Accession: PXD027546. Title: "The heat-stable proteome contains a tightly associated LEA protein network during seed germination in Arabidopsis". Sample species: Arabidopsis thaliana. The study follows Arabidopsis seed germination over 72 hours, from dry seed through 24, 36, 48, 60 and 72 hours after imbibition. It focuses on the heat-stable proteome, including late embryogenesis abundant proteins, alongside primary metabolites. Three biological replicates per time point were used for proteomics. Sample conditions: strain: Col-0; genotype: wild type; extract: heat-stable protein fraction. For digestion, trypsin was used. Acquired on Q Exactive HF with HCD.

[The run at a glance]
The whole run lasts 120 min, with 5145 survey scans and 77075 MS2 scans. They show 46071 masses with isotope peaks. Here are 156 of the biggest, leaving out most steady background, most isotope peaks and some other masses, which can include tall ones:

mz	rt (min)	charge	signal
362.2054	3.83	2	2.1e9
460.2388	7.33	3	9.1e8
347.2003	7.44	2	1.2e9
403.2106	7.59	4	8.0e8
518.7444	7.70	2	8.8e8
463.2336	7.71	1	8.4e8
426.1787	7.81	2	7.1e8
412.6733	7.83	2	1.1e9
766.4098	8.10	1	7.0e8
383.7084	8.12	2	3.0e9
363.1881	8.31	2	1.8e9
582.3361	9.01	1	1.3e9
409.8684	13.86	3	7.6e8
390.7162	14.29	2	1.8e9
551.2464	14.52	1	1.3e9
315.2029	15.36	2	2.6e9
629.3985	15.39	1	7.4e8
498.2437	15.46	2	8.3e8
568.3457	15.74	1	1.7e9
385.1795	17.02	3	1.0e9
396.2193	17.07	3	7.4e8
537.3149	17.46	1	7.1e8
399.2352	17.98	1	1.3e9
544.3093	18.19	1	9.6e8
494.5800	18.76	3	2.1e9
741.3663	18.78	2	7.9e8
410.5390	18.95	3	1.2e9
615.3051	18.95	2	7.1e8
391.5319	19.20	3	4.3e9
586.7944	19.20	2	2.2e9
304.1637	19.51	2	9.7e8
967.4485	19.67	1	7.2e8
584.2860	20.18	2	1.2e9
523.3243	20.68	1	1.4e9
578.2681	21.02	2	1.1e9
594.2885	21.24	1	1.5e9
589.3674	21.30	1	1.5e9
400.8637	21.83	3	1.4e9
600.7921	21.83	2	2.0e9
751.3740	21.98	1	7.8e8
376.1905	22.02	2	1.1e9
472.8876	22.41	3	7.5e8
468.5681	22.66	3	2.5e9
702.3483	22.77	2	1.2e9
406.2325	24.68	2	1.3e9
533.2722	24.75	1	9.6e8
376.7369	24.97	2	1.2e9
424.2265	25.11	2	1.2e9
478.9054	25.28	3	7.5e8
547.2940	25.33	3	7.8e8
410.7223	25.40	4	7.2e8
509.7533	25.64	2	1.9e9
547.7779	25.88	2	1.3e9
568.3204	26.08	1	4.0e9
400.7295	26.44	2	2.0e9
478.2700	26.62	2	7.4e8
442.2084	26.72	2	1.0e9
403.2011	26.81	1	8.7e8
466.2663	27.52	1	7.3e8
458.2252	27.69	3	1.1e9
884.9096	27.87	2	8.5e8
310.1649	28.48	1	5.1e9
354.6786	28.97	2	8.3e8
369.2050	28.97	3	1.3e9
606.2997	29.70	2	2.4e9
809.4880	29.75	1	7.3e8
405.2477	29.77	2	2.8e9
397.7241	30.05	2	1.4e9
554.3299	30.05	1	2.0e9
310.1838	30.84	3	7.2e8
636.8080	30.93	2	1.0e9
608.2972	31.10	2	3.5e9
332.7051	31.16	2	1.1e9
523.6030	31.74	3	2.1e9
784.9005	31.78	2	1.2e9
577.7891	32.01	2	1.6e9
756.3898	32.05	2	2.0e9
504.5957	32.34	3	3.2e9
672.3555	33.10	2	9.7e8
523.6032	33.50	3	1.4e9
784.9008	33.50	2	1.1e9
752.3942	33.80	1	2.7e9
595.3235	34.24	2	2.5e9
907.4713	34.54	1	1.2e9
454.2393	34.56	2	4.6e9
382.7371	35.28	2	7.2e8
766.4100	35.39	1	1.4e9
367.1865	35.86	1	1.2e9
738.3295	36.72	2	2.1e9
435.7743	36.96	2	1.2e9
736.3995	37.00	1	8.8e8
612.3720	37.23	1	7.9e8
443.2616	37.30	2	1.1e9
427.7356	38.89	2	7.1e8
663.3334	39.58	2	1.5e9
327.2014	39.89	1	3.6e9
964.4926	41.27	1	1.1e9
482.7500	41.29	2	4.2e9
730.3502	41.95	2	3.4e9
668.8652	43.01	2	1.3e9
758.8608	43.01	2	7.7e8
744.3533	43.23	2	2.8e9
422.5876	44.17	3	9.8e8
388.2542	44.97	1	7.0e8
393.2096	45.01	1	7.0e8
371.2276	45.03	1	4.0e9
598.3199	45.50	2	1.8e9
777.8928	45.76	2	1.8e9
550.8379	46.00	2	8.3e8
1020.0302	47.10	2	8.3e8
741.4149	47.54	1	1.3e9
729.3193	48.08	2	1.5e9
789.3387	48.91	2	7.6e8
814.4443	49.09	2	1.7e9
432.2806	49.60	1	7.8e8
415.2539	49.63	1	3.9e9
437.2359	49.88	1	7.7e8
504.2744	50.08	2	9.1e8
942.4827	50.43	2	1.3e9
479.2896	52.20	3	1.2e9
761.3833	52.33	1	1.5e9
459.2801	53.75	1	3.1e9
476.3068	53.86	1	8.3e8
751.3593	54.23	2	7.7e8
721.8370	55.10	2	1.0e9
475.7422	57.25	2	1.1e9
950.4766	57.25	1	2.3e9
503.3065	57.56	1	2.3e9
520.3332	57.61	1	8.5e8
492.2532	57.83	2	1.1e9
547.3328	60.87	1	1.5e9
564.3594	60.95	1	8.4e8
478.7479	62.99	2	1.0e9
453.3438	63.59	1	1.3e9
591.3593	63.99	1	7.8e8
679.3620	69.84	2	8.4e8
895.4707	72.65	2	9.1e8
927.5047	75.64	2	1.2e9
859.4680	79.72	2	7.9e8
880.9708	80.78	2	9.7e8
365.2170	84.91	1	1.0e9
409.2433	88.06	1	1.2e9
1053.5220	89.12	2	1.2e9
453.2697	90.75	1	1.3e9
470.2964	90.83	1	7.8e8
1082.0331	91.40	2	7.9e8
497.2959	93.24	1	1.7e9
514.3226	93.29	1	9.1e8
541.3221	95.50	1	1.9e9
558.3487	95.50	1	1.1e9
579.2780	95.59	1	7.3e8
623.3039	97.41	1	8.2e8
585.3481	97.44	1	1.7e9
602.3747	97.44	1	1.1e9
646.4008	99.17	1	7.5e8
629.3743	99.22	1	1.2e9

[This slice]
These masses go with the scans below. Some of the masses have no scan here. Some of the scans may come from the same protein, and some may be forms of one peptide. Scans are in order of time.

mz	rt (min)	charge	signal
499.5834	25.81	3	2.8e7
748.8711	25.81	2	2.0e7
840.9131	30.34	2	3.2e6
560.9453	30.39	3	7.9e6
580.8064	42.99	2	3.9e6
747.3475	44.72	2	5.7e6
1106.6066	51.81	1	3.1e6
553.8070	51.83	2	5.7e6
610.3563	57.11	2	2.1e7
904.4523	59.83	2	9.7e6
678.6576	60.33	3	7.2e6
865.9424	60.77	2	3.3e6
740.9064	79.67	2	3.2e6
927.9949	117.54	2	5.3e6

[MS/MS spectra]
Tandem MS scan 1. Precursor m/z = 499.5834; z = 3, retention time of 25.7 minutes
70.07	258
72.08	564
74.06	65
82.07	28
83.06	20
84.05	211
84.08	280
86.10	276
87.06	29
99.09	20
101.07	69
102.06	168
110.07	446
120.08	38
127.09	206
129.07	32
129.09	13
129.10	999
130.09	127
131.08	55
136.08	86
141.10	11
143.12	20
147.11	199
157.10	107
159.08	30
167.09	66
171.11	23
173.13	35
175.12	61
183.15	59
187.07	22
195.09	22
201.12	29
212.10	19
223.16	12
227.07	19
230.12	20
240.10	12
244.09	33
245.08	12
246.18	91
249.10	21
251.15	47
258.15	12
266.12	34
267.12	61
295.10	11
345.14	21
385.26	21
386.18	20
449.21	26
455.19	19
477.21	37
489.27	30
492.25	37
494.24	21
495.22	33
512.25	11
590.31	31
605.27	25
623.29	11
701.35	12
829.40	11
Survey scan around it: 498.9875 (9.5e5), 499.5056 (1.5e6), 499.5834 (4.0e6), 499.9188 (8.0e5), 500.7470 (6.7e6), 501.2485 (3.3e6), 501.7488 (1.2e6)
Peptide candidates:
  GVEDLHQQTGGEVK [probable]
Annotated peaks: 72.08 = imm. V, 74.06 = y1 2+, 84.05 = imm. E-H2O, 84.08 = imm. K-NH3, 86.10 = imm. L/I, 101.07 = imm. Q, 102.06 = imm. E, 110.07 = imm. H, 129.10 = a2, 130.09 = y1-NH3, 131.08 = internal TG-CO, 147.11 = y1, 157.10 = b2, 159.08 = internal TG, 187.07 = internal GE, 212.10 = internal QT-H2O, 223.16 = internal LH-CO, 227.07 = internal ED-H2O, 230.12 = internal QT, 244.09 = internal GGE, 245.08 = internal ED, 246.18 = y2, 251.15 = internal LH, 258.15 = a3, 266.12 = internal HQ, 345.14 = internal TGGE, 489.27 = y5, 492.25 = y9 2+, 494.24 = internal DLHQ, 495.22 = internal EDLH, 590.31 = y6, 701.35 = y7-NH3, 829.40 = y8-NH3

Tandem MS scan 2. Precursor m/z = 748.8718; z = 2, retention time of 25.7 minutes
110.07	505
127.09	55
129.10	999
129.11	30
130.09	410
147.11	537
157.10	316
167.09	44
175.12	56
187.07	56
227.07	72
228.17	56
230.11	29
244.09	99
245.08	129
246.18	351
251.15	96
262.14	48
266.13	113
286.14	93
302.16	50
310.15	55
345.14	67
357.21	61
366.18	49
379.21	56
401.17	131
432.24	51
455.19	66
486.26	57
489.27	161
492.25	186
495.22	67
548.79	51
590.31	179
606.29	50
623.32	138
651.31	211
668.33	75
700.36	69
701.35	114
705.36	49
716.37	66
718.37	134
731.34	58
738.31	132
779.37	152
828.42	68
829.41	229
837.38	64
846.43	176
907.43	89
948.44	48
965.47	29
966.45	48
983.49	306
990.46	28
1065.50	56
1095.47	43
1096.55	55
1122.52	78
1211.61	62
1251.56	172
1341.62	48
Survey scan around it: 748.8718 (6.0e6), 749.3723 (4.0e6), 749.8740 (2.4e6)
Same neutral mass as scan 1, at another charge and at about the same time. Recurring here: scan 1's b2, y1, y2, y5, y6 and y9 2+.
Peptide candidates:
  GVEDLHQQTGGEVK [secure]
Annotated peaks: 110.07 = imm. H, 129.10 = a2, 130.09 = y1-NH3, 147.11 = y1, 157.10 = b2, 187.07 = internal GE, 227.07 = internal ED-H2O, 228.17 = y2-H2O, 230.11 = internal QT, 244.09 = internal GGE, 245.08 = internal ED, 246.18 = y2, 251.15 = internal LH, 266.13 = internal HQ, 286.14 = b3, 345.14 = internal TGGE, 357.21 = y3-H2O, 366.18 = internal DLH, 379.21 = internal LHQ, 401.17 = b4, 432.24 = y4, 489.27 = y5, 492.25 = y9 2+, 495.22 = internal EDLH, 548.79 = y10 2+, 590.31 = y6, 623.32 = a6, 651.31 = b6, 700.36 = y7-H2O, 701.35 = y7-NH3, 718.37 = y7, 779.37 = b7, 828.42 = y8-H2O, 829.41 = y8-NH3, 846.43 = y8, 907.43 = b8, 965.47 = y9-H2O, 983.49 = y9, 990.46 = b9-H2O, 1065.50 = b10, 1122.52 = b11, 1211.61 = y11, 1251.56 = b12

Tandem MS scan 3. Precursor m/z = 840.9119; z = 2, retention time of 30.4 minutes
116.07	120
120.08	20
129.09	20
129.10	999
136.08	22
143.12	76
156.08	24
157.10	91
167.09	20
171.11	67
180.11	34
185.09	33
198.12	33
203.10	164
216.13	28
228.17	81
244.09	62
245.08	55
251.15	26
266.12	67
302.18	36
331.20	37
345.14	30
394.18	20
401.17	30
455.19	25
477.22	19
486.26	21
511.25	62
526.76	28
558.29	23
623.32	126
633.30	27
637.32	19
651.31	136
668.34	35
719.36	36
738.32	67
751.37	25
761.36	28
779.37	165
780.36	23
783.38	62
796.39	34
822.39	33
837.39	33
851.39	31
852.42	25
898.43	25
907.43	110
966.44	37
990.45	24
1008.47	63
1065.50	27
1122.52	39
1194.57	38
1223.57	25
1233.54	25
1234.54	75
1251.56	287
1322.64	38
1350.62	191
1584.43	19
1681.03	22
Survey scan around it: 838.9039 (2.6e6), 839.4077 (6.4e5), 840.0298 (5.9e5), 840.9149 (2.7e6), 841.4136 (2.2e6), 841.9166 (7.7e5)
Against scan 2, this peptide measures about 184.08 Da heavier. The peaks in common include scan 2's b2, b4, b6, b7, b8, b10, b11 and b12. Shifted by that mass: scan 2's y1 to 331.20 (y3 here).
Peptide candidates:
  GVEDLHQQTGGEVKSP [secure]
Annotated peaks: 116.07 = y1, 129.10 = a2, 157.10 = b2, 185.09 = y2-H2O, 198.12 = internal KS-H2O, 203.10 = y2, 216.13 = internal KS, 228.17 = internal VK, 244.09 = internal GGE, 245.08 = internal ED, 251.15 = internal LH, 266.12 = internal HQ, 331.20 = y3, 345.14 = internal TGGE, 394.18 = internal HQQ, 401.17 = b4, 623.32 = a6, 633.30 = b6-H2O, 651.31 = b6, 751.37 = a7, 761.36 = b7-H2O, 779.37 = b7, 783.38 = b15 2+, 907.43 = b8, 990.45 = b9-H2O, 1008.47 = b9, 1065.50 = b10, 1122.52 = b11, 1223.57 = a12, 1233.54 = b12-H2O, 1234.54 = b12-NH3, 1251.56 = b12, 1322.64 = a13, 1350.62 = b13

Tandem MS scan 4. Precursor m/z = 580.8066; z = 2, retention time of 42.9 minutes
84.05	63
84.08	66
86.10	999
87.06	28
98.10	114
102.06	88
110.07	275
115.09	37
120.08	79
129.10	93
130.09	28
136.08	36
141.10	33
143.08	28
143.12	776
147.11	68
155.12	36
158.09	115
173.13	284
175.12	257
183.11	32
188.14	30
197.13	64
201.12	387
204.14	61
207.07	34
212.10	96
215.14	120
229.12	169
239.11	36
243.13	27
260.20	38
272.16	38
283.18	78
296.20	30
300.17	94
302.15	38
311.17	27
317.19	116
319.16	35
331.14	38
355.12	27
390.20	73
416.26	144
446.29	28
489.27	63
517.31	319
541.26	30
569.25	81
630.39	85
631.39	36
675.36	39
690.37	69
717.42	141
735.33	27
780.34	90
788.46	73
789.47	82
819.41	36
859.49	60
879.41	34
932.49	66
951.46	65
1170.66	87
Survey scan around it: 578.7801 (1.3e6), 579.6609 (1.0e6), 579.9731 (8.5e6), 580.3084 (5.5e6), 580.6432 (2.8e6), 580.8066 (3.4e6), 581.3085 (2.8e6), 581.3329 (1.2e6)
Peptide candidates:
  VEIEEDSVLK [secure]
Annotated peaks: 84.05 = imm. E-H2O, 84.08 = imm. K-NH3, 86.10 = imm. L/I, 102.06 = imm. E, 129.10 = y1-H2O, 130.09 = y1-NH3, 147.11 = y1, 201.12 = a2, 229.12 = b2, 260.20 = y2, 272.16 = y5-H2O 2+, 446.29 = y4, 690.37 = y6, 819.41 = y7, 932.49 = y8

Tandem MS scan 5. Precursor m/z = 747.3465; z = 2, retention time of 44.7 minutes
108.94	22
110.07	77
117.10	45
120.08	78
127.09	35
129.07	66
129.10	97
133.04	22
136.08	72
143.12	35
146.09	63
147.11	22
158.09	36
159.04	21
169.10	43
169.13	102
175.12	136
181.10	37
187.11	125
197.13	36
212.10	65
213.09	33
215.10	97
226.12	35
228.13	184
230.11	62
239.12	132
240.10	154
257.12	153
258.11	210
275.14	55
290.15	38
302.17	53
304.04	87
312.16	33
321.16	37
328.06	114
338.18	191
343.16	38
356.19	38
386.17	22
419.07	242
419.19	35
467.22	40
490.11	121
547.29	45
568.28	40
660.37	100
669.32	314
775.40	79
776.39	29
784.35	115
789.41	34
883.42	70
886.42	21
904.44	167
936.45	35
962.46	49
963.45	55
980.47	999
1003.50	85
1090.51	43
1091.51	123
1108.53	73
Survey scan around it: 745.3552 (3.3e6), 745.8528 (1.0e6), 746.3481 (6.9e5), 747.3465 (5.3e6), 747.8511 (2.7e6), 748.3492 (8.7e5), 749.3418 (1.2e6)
Peptide candidates:
  [Carbamyl]-DVQQPVDTTEYR [probable]
Annotated peaks: 136.08 = imm. Y, 158.09 = y1-NH3, 159.04 = b1, 169.13 = internal PV-CO, 175.12 = y1, 187.11 = internal VD-CO, 197.13 = internal PV, 215.10 = internal VD, 226.12 = internal QP, 228.13 = internal VQ, 230.11 = a2, 240.10 = b2-H2O, 257.12 = internal QQ, 258.11 = b2, 312.16 = internal PVD, 321.16 = y2-NH3, 338.18 = y2, 356.19 = internal VQQ, 386.17 = b3, 467.22 = y3, 568.28 = y4, 669.32 = y5, 784.35 = y6, 883.42 = y7, 962.46 = y8-H2O, 963.45 = y8-NH3, 980.47 = y8, 1090.51 = y9-H2O, 1091.51 = y9-NH3, 1108.53 = y9

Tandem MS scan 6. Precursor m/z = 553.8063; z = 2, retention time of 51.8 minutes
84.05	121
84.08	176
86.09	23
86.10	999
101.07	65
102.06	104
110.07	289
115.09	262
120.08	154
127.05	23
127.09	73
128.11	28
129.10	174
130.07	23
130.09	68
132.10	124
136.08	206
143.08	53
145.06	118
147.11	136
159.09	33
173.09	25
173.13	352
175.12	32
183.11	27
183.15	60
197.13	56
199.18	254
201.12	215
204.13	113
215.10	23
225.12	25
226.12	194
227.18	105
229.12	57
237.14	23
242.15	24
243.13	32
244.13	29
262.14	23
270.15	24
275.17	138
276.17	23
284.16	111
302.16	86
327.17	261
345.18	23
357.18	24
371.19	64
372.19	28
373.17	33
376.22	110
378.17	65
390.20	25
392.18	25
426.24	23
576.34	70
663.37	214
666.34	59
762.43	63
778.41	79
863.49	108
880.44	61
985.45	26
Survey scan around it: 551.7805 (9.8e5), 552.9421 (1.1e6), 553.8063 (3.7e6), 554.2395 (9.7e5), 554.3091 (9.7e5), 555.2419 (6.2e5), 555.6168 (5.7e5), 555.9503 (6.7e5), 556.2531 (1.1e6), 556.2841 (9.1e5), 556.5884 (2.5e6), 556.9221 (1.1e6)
Peptide candidates:
  [Carbamyl]-TVTVSSLTAGK [probable]
Annotated peaks: 84.08 = imm. K-NH3, 86.10 = imm. L/I, 129.10 = y1-H2O, 130.09 = y1-NH3, 145.06 = b1, 147.11 = y1, 173.09 = internal TA, 173.13 = internal VT-CO, 183.11 = internal VT-H2O, 201.12 = internal VT, 204.13 = y2, 226.12 = b2-H2O, 244.13 = b2, 275.17 = y3, 327.17 = b3-H2O, 345.18 = b3, 376.22 = y4, 426.24 = b4-H2O, 576.34 = y6, 663.37 = y7, 762.43 = y8, 863.49 = y9

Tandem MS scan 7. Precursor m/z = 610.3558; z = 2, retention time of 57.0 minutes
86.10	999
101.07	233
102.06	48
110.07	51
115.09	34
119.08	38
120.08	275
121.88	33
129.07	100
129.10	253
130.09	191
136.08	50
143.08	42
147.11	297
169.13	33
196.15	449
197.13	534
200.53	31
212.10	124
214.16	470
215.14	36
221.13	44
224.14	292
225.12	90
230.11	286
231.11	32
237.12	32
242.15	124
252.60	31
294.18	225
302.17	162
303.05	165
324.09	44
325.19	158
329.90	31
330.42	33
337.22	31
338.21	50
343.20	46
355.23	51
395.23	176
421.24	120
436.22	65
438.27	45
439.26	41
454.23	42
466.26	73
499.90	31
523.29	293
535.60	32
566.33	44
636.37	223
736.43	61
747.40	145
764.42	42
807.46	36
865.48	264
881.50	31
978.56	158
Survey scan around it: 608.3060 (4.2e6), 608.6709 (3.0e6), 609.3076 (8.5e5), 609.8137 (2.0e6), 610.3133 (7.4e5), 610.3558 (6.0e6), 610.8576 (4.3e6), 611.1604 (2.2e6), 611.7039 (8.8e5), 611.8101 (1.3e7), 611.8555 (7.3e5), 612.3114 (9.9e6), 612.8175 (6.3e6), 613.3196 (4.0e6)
Peptide candidates:
  QLLTQLGATFK [secure]
Annotated peaks: 86.10 = imm. L/I, 101.07 = a1, 120.08 = imm. F, 129.07 = internal GA, 129.10 = y1-H2O, 130.09 = y1-NH3, 147.11 = y1, 197.13 = internal LT-H2O, 212.10 = internal TQ-H2O, 214.16 = a2, 215.14 = internal LT, 224.14 = b2-H2O, 225.12 = b2-NH3, 230.11 = internal TQ, 242.15 = b2, 294.18 = y2, 325.19 = internal LTQ-H2O, 337.22 = b3-H2O, 338.21 = b3-NH3, 343.20 = internal LTQ, 355.23 = b3, 395.23 = y3, 438.27 = b4-H2O, 439.26 = b4-NH3, 466.26 = y4, 523.29 = y5, 566.33 = b5-H2O, 636.37 = y6, 736.43 = b7-H2O, 747.40 = y7-NH3, 764.42 = y7, 807.46 = b8-H2O, 865.48 = y8, 978.56 = y9

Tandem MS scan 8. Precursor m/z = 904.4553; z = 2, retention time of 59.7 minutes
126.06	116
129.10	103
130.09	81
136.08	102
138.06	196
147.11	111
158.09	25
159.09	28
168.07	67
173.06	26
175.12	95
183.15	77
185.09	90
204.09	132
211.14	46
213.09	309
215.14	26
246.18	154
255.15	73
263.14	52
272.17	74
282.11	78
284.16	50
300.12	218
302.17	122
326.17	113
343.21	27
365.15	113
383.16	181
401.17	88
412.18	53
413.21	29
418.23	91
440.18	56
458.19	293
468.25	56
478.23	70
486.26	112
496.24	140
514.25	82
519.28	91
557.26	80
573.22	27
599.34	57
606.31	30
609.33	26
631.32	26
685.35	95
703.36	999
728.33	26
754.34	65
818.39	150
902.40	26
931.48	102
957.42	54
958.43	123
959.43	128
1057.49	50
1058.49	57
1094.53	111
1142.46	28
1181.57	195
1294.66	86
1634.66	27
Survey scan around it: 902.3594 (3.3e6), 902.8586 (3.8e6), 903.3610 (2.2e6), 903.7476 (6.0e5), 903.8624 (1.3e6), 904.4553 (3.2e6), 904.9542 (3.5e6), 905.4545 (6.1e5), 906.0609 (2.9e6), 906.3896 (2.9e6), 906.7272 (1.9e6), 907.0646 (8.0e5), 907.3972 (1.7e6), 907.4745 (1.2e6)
Peptide candidates:
  LPDSTLSYLDPSTGDVK [secure]
Annotated peaks: 129.10 = y1-H2O, 130.09 = y1-NH3, 136.08 = imm. Y, 147.11 = y1, 173.06 = internal GD, 183.15 = a2, 185.09 = internal PS, 211.14 = b2, 213.09 = internal PD, 215.14 = internal TL, 246.18 = y2, 282.11 = internal PDS-H2O, 300.12 = internal PDS, 326.17 = b3, 401.17 = internal PDST, 413.21 = b4, 418.23 = y4, 458.19 = internal PSTGD, 486.26 = a5, 496.24 = b5-H2O, 514.25 = b5, 519.28 = y5, 557.26 = internal PSTGDV, 606.31 = y6, 609.33 = b6-H2O, 685.35 = y7-H2O, 703.36 = y7, 818.39 = y8, 931.48 = y9, 1094.53 = y10, 1181.57 = y11, 1294.66 = y12

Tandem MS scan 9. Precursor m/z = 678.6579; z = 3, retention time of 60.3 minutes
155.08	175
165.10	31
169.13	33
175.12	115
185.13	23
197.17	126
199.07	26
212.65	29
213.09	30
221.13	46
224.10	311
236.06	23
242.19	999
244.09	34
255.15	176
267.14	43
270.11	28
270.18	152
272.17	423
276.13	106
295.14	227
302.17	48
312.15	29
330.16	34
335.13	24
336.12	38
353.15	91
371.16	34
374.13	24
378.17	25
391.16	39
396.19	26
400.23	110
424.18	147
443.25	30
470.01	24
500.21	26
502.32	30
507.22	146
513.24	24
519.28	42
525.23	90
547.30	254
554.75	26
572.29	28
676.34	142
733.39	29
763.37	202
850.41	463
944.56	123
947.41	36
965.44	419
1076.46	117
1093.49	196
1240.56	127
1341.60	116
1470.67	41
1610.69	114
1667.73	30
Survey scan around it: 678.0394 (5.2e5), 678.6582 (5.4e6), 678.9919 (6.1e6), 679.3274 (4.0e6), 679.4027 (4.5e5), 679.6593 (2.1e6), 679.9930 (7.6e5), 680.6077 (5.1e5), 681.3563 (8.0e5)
Peptide candidates: unassigned

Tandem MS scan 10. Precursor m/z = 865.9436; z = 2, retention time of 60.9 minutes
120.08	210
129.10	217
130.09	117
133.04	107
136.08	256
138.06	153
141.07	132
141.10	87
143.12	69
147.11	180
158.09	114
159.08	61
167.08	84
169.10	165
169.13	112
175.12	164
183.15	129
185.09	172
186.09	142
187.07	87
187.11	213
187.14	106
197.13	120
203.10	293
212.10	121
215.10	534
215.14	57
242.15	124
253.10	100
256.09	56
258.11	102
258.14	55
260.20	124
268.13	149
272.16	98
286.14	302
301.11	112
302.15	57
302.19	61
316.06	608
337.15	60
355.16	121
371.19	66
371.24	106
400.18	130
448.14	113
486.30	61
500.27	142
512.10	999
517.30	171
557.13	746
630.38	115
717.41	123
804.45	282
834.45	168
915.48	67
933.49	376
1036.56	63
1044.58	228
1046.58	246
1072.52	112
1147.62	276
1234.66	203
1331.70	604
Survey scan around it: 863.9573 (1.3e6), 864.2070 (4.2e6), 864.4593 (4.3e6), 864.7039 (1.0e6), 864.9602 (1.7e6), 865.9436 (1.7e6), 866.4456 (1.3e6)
Peptide candidates:
  VDANPSTLESSLQELK [secure]
Annotated peaks: 129.10 = y1-H2O, 130.09 = y1-NH3, 147.11 = y1, 187.11 = a2, 215.10 = b2, 258.14 = a3, 260.20 = y2, 268.13 = b3-H2O, 286.14 = b3, 301.11 = internal DAN, 400.18 = b4, 500.27 = y4-NH3, 517.30 = y4, 630.38 = y5, 717.41 = y6, 804.45 = y7, 915.48 = y8-H2O, 933.49 = y8, 1046.58 = y9, 1147.62 = y10, 1234.66 = y11, 1331.70 = y12

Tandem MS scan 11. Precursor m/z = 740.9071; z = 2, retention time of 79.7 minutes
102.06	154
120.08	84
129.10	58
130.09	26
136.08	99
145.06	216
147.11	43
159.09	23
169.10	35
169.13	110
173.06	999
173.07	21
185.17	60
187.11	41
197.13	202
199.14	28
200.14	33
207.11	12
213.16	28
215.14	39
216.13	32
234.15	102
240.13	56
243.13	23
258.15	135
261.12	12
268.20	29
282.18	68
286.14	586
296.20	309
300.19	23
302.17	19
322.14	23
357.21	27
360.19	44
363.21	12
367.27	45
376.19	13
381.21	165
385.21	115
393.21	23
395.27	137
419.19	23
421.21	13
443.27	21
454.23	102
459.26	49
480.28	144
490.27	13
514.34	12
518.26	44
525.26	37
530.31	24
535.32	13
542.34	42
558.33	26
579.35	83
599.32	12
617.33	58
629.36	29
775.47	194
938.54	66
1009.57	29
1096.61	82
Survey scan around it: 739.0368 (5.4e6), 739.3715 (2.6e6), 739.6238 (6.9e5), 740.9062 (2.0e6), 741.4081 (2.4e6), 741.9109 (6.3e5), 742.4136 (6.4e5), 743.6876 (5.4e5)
Peptide candidates:
  [Carbamyl]-EIVSAYPVVVFSK [probable]
Annotated peaks: 102.06 = imm. E, 120.08 = imm. F, 129.10 = y1-H2O, 130.09 = y1-NH3, 136.08 = imm. Y, 145.06 = a1, 147.11 = y1, 169.10 = internal VS-H2O, 169.13 = internal PV-CO, 173.06 = b1, 185.17 = internal IV-CO, 187.11 = internal VS, 197.13 = internal PV, 199.14 = internal VV, 213.16 = internal IV, 216.13 = y2-H2O, 234.15 = y2, 258.15 = a2, 261.12 = internal YP, 282.18 = internal IVS-H2O, 286.14 = b2, 296.20 = internal PVV, 300.19 = internal IVS, 322.14 = internal SAY, 357.21 = a3, 360.19 = internal YPV, 363.21 = y3-H2O, 381.21 = y3, 385.21 = b3, 395.27 = internal PVVV, 419.19 = internal SAYP, 421.21 = internal VSAY, 454.23 = b4-H2O, 459.26 = internal YPVV, 480.28 = y4, 542.34 = internal PVVVF, 579.35 = y5, 629.36 = internal PVVVFS, 775.47 = y7, 938.54 = y8, 1009.57 = y9, 1096.61 = y10

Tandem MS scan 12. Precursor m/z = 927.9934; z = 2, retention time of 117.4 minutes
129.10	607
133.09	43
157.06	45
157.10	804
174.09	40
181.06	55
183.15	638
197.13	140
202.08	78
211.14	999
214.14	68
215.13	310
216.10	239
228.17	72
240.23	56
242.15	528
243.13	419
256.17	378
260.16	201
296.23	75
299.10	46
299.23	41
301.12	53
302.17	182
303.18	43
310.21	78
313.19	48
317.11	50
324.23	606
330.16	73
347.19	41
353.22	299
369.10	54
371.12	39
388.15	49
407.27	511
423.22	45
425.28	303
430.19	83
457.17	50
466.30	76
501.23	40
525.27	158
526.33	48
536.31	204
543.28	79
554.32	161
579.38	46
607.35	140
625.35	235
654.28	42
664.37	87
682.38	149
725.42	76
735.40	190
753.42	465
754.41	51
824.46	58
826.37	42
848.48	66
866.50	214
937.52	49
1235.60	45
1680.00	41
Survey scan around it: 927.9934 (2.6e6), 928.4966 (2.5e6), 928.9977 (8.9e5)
Peptide candidates:
  [Carbamyl]-LVPLLTEAGAIADNSSQL [uncertain]
Annotated peaks: 129.10 = a1, 157.10 = b1, 228.17 = a2, 242.15 = y2-H2O, 243.13 = y2-NH3, 256.17 = b2, 260.16 = y2, 299.10 = internal DNS-H2O, 301.12 = internal ADN, 310.21 = internal VPL, 313.19 = internal AGAI, 317.11 = internal DNS, 324.23 = internal PLL, 330.16 = y3-NH3, 347.19 = y3, 353.22 = b3, 388.15 = internal ADNS, 425.28 = internal PLLT, 466.30 = b4, 554.32 = internal PLLTE, 579.38 = b5, 625.35 = internal PLLTEA, 937.52 = b9

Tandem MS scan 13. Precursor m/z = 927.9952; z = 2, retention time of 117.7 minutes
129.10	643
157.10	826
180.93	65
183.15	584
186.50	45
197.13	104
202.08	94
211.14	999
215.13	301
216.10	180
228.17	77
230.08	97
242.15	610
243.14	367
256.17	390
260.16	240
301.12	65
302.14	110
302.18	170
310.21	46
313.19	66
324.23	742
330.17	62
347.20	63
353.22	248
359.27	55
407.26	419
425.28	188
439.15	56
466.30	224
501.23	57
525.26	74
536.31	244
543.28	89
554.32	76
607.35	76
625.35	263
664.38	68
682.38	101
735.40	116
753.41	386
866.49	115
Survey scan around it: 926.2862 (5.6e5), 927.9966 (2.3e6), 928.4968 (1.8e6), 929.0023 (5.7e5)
Peptide candidates:
  [Carbamyl]-LVPLLTEAGAIADNSSQL [uncertain]
Annotated peaks: 129.10 = a1, 157.10 = b1, 228.17 = a2, 242.15 = y2-H2O, 243.14 = y2-NH3, 256.17 = b2, 260.16 = y2, 301.12 = internal ADN, 310.21 = internal VPL, 313.19 = internal AGAI, 324.23 = internal PLL, 330.17 = y3-NH3, 347.20 = y3, 353.22 = b3, 425.28 = internal PLLT, 466.30 = b4, 554.32 = internal PLLTE, 625.35 = internal PLLTEA

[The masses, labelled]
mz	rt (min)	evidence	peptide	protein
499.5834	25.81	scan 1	GVEDLHQQTGGEVK	AT3g15280/K7L4_8 (Q9LDN8)
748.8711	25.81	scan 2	GVEDLHQQTGGEVK	AT3g15280/K7L4_8 (Q9LDN8)
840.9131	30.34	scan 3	GVEDLHQQTGGEVKSP	AT3g15280/K7L4_8 (Q9LDN8)
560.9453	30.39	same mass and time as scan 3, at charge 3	GVEDLHQQTGGEVKSP	AT3g15280/K7L4_8 (Q9LDN8)
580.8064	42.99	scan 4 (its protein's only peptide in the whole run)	VEIEEDSVLK	HSP17.6B (rests on one peptide)
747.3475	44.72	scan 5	[Carbamyl]-DVQQPVDTTEYR	AT3g15280/K7L4_8 (Q9LDN8)
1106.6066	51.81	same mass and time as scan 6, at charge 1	[Carbamyl]-TVTVSSLTAGK	PRXIIE
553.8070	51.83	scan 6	[Carbamyl]-TVTVSSLTAGK	PRXIIE
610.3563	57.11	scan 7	QLLTQLGATFK	GRXC1
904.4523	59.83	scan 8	LPDSTLSYLDPSTGDVK	PRXIIE
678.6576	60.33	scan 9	unlabelled	-
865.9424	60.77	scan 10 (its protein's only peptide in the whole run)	VDANPSTLESSLQELK	At5g42850 (rests on one peptide)
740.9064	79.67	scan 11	[Carbamyl]-EIVSAYPVVVFSK	GRXC1
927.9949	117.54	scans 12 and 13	[Carbamyl]-LVPLLTEAGAIADNSSQL (only a guess)	GRXC1, if the peptide is right

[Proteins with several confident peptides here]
- Scans 1, 2, 3 and 5: 3 peptides of AT3g15280/K7L4_8 (At3g15280, Q9LDN8). These scans cover residues 123-150 of its 150 residues.
- Scans 6 and 8: 2 peptides of Peroxiredoxin-2E, chloroplastic (PRXIIE, Q949U7). These scans cover residues 79-106 of its 234 residues.
- Scans 7 and 11: 2 peptides of Glutaredoxin-C1 (GRXC1, Q8L8T2). These scans cover residues 24-36 and 47-57 of its 125 residues. Scans 12 and 13 may belong here too.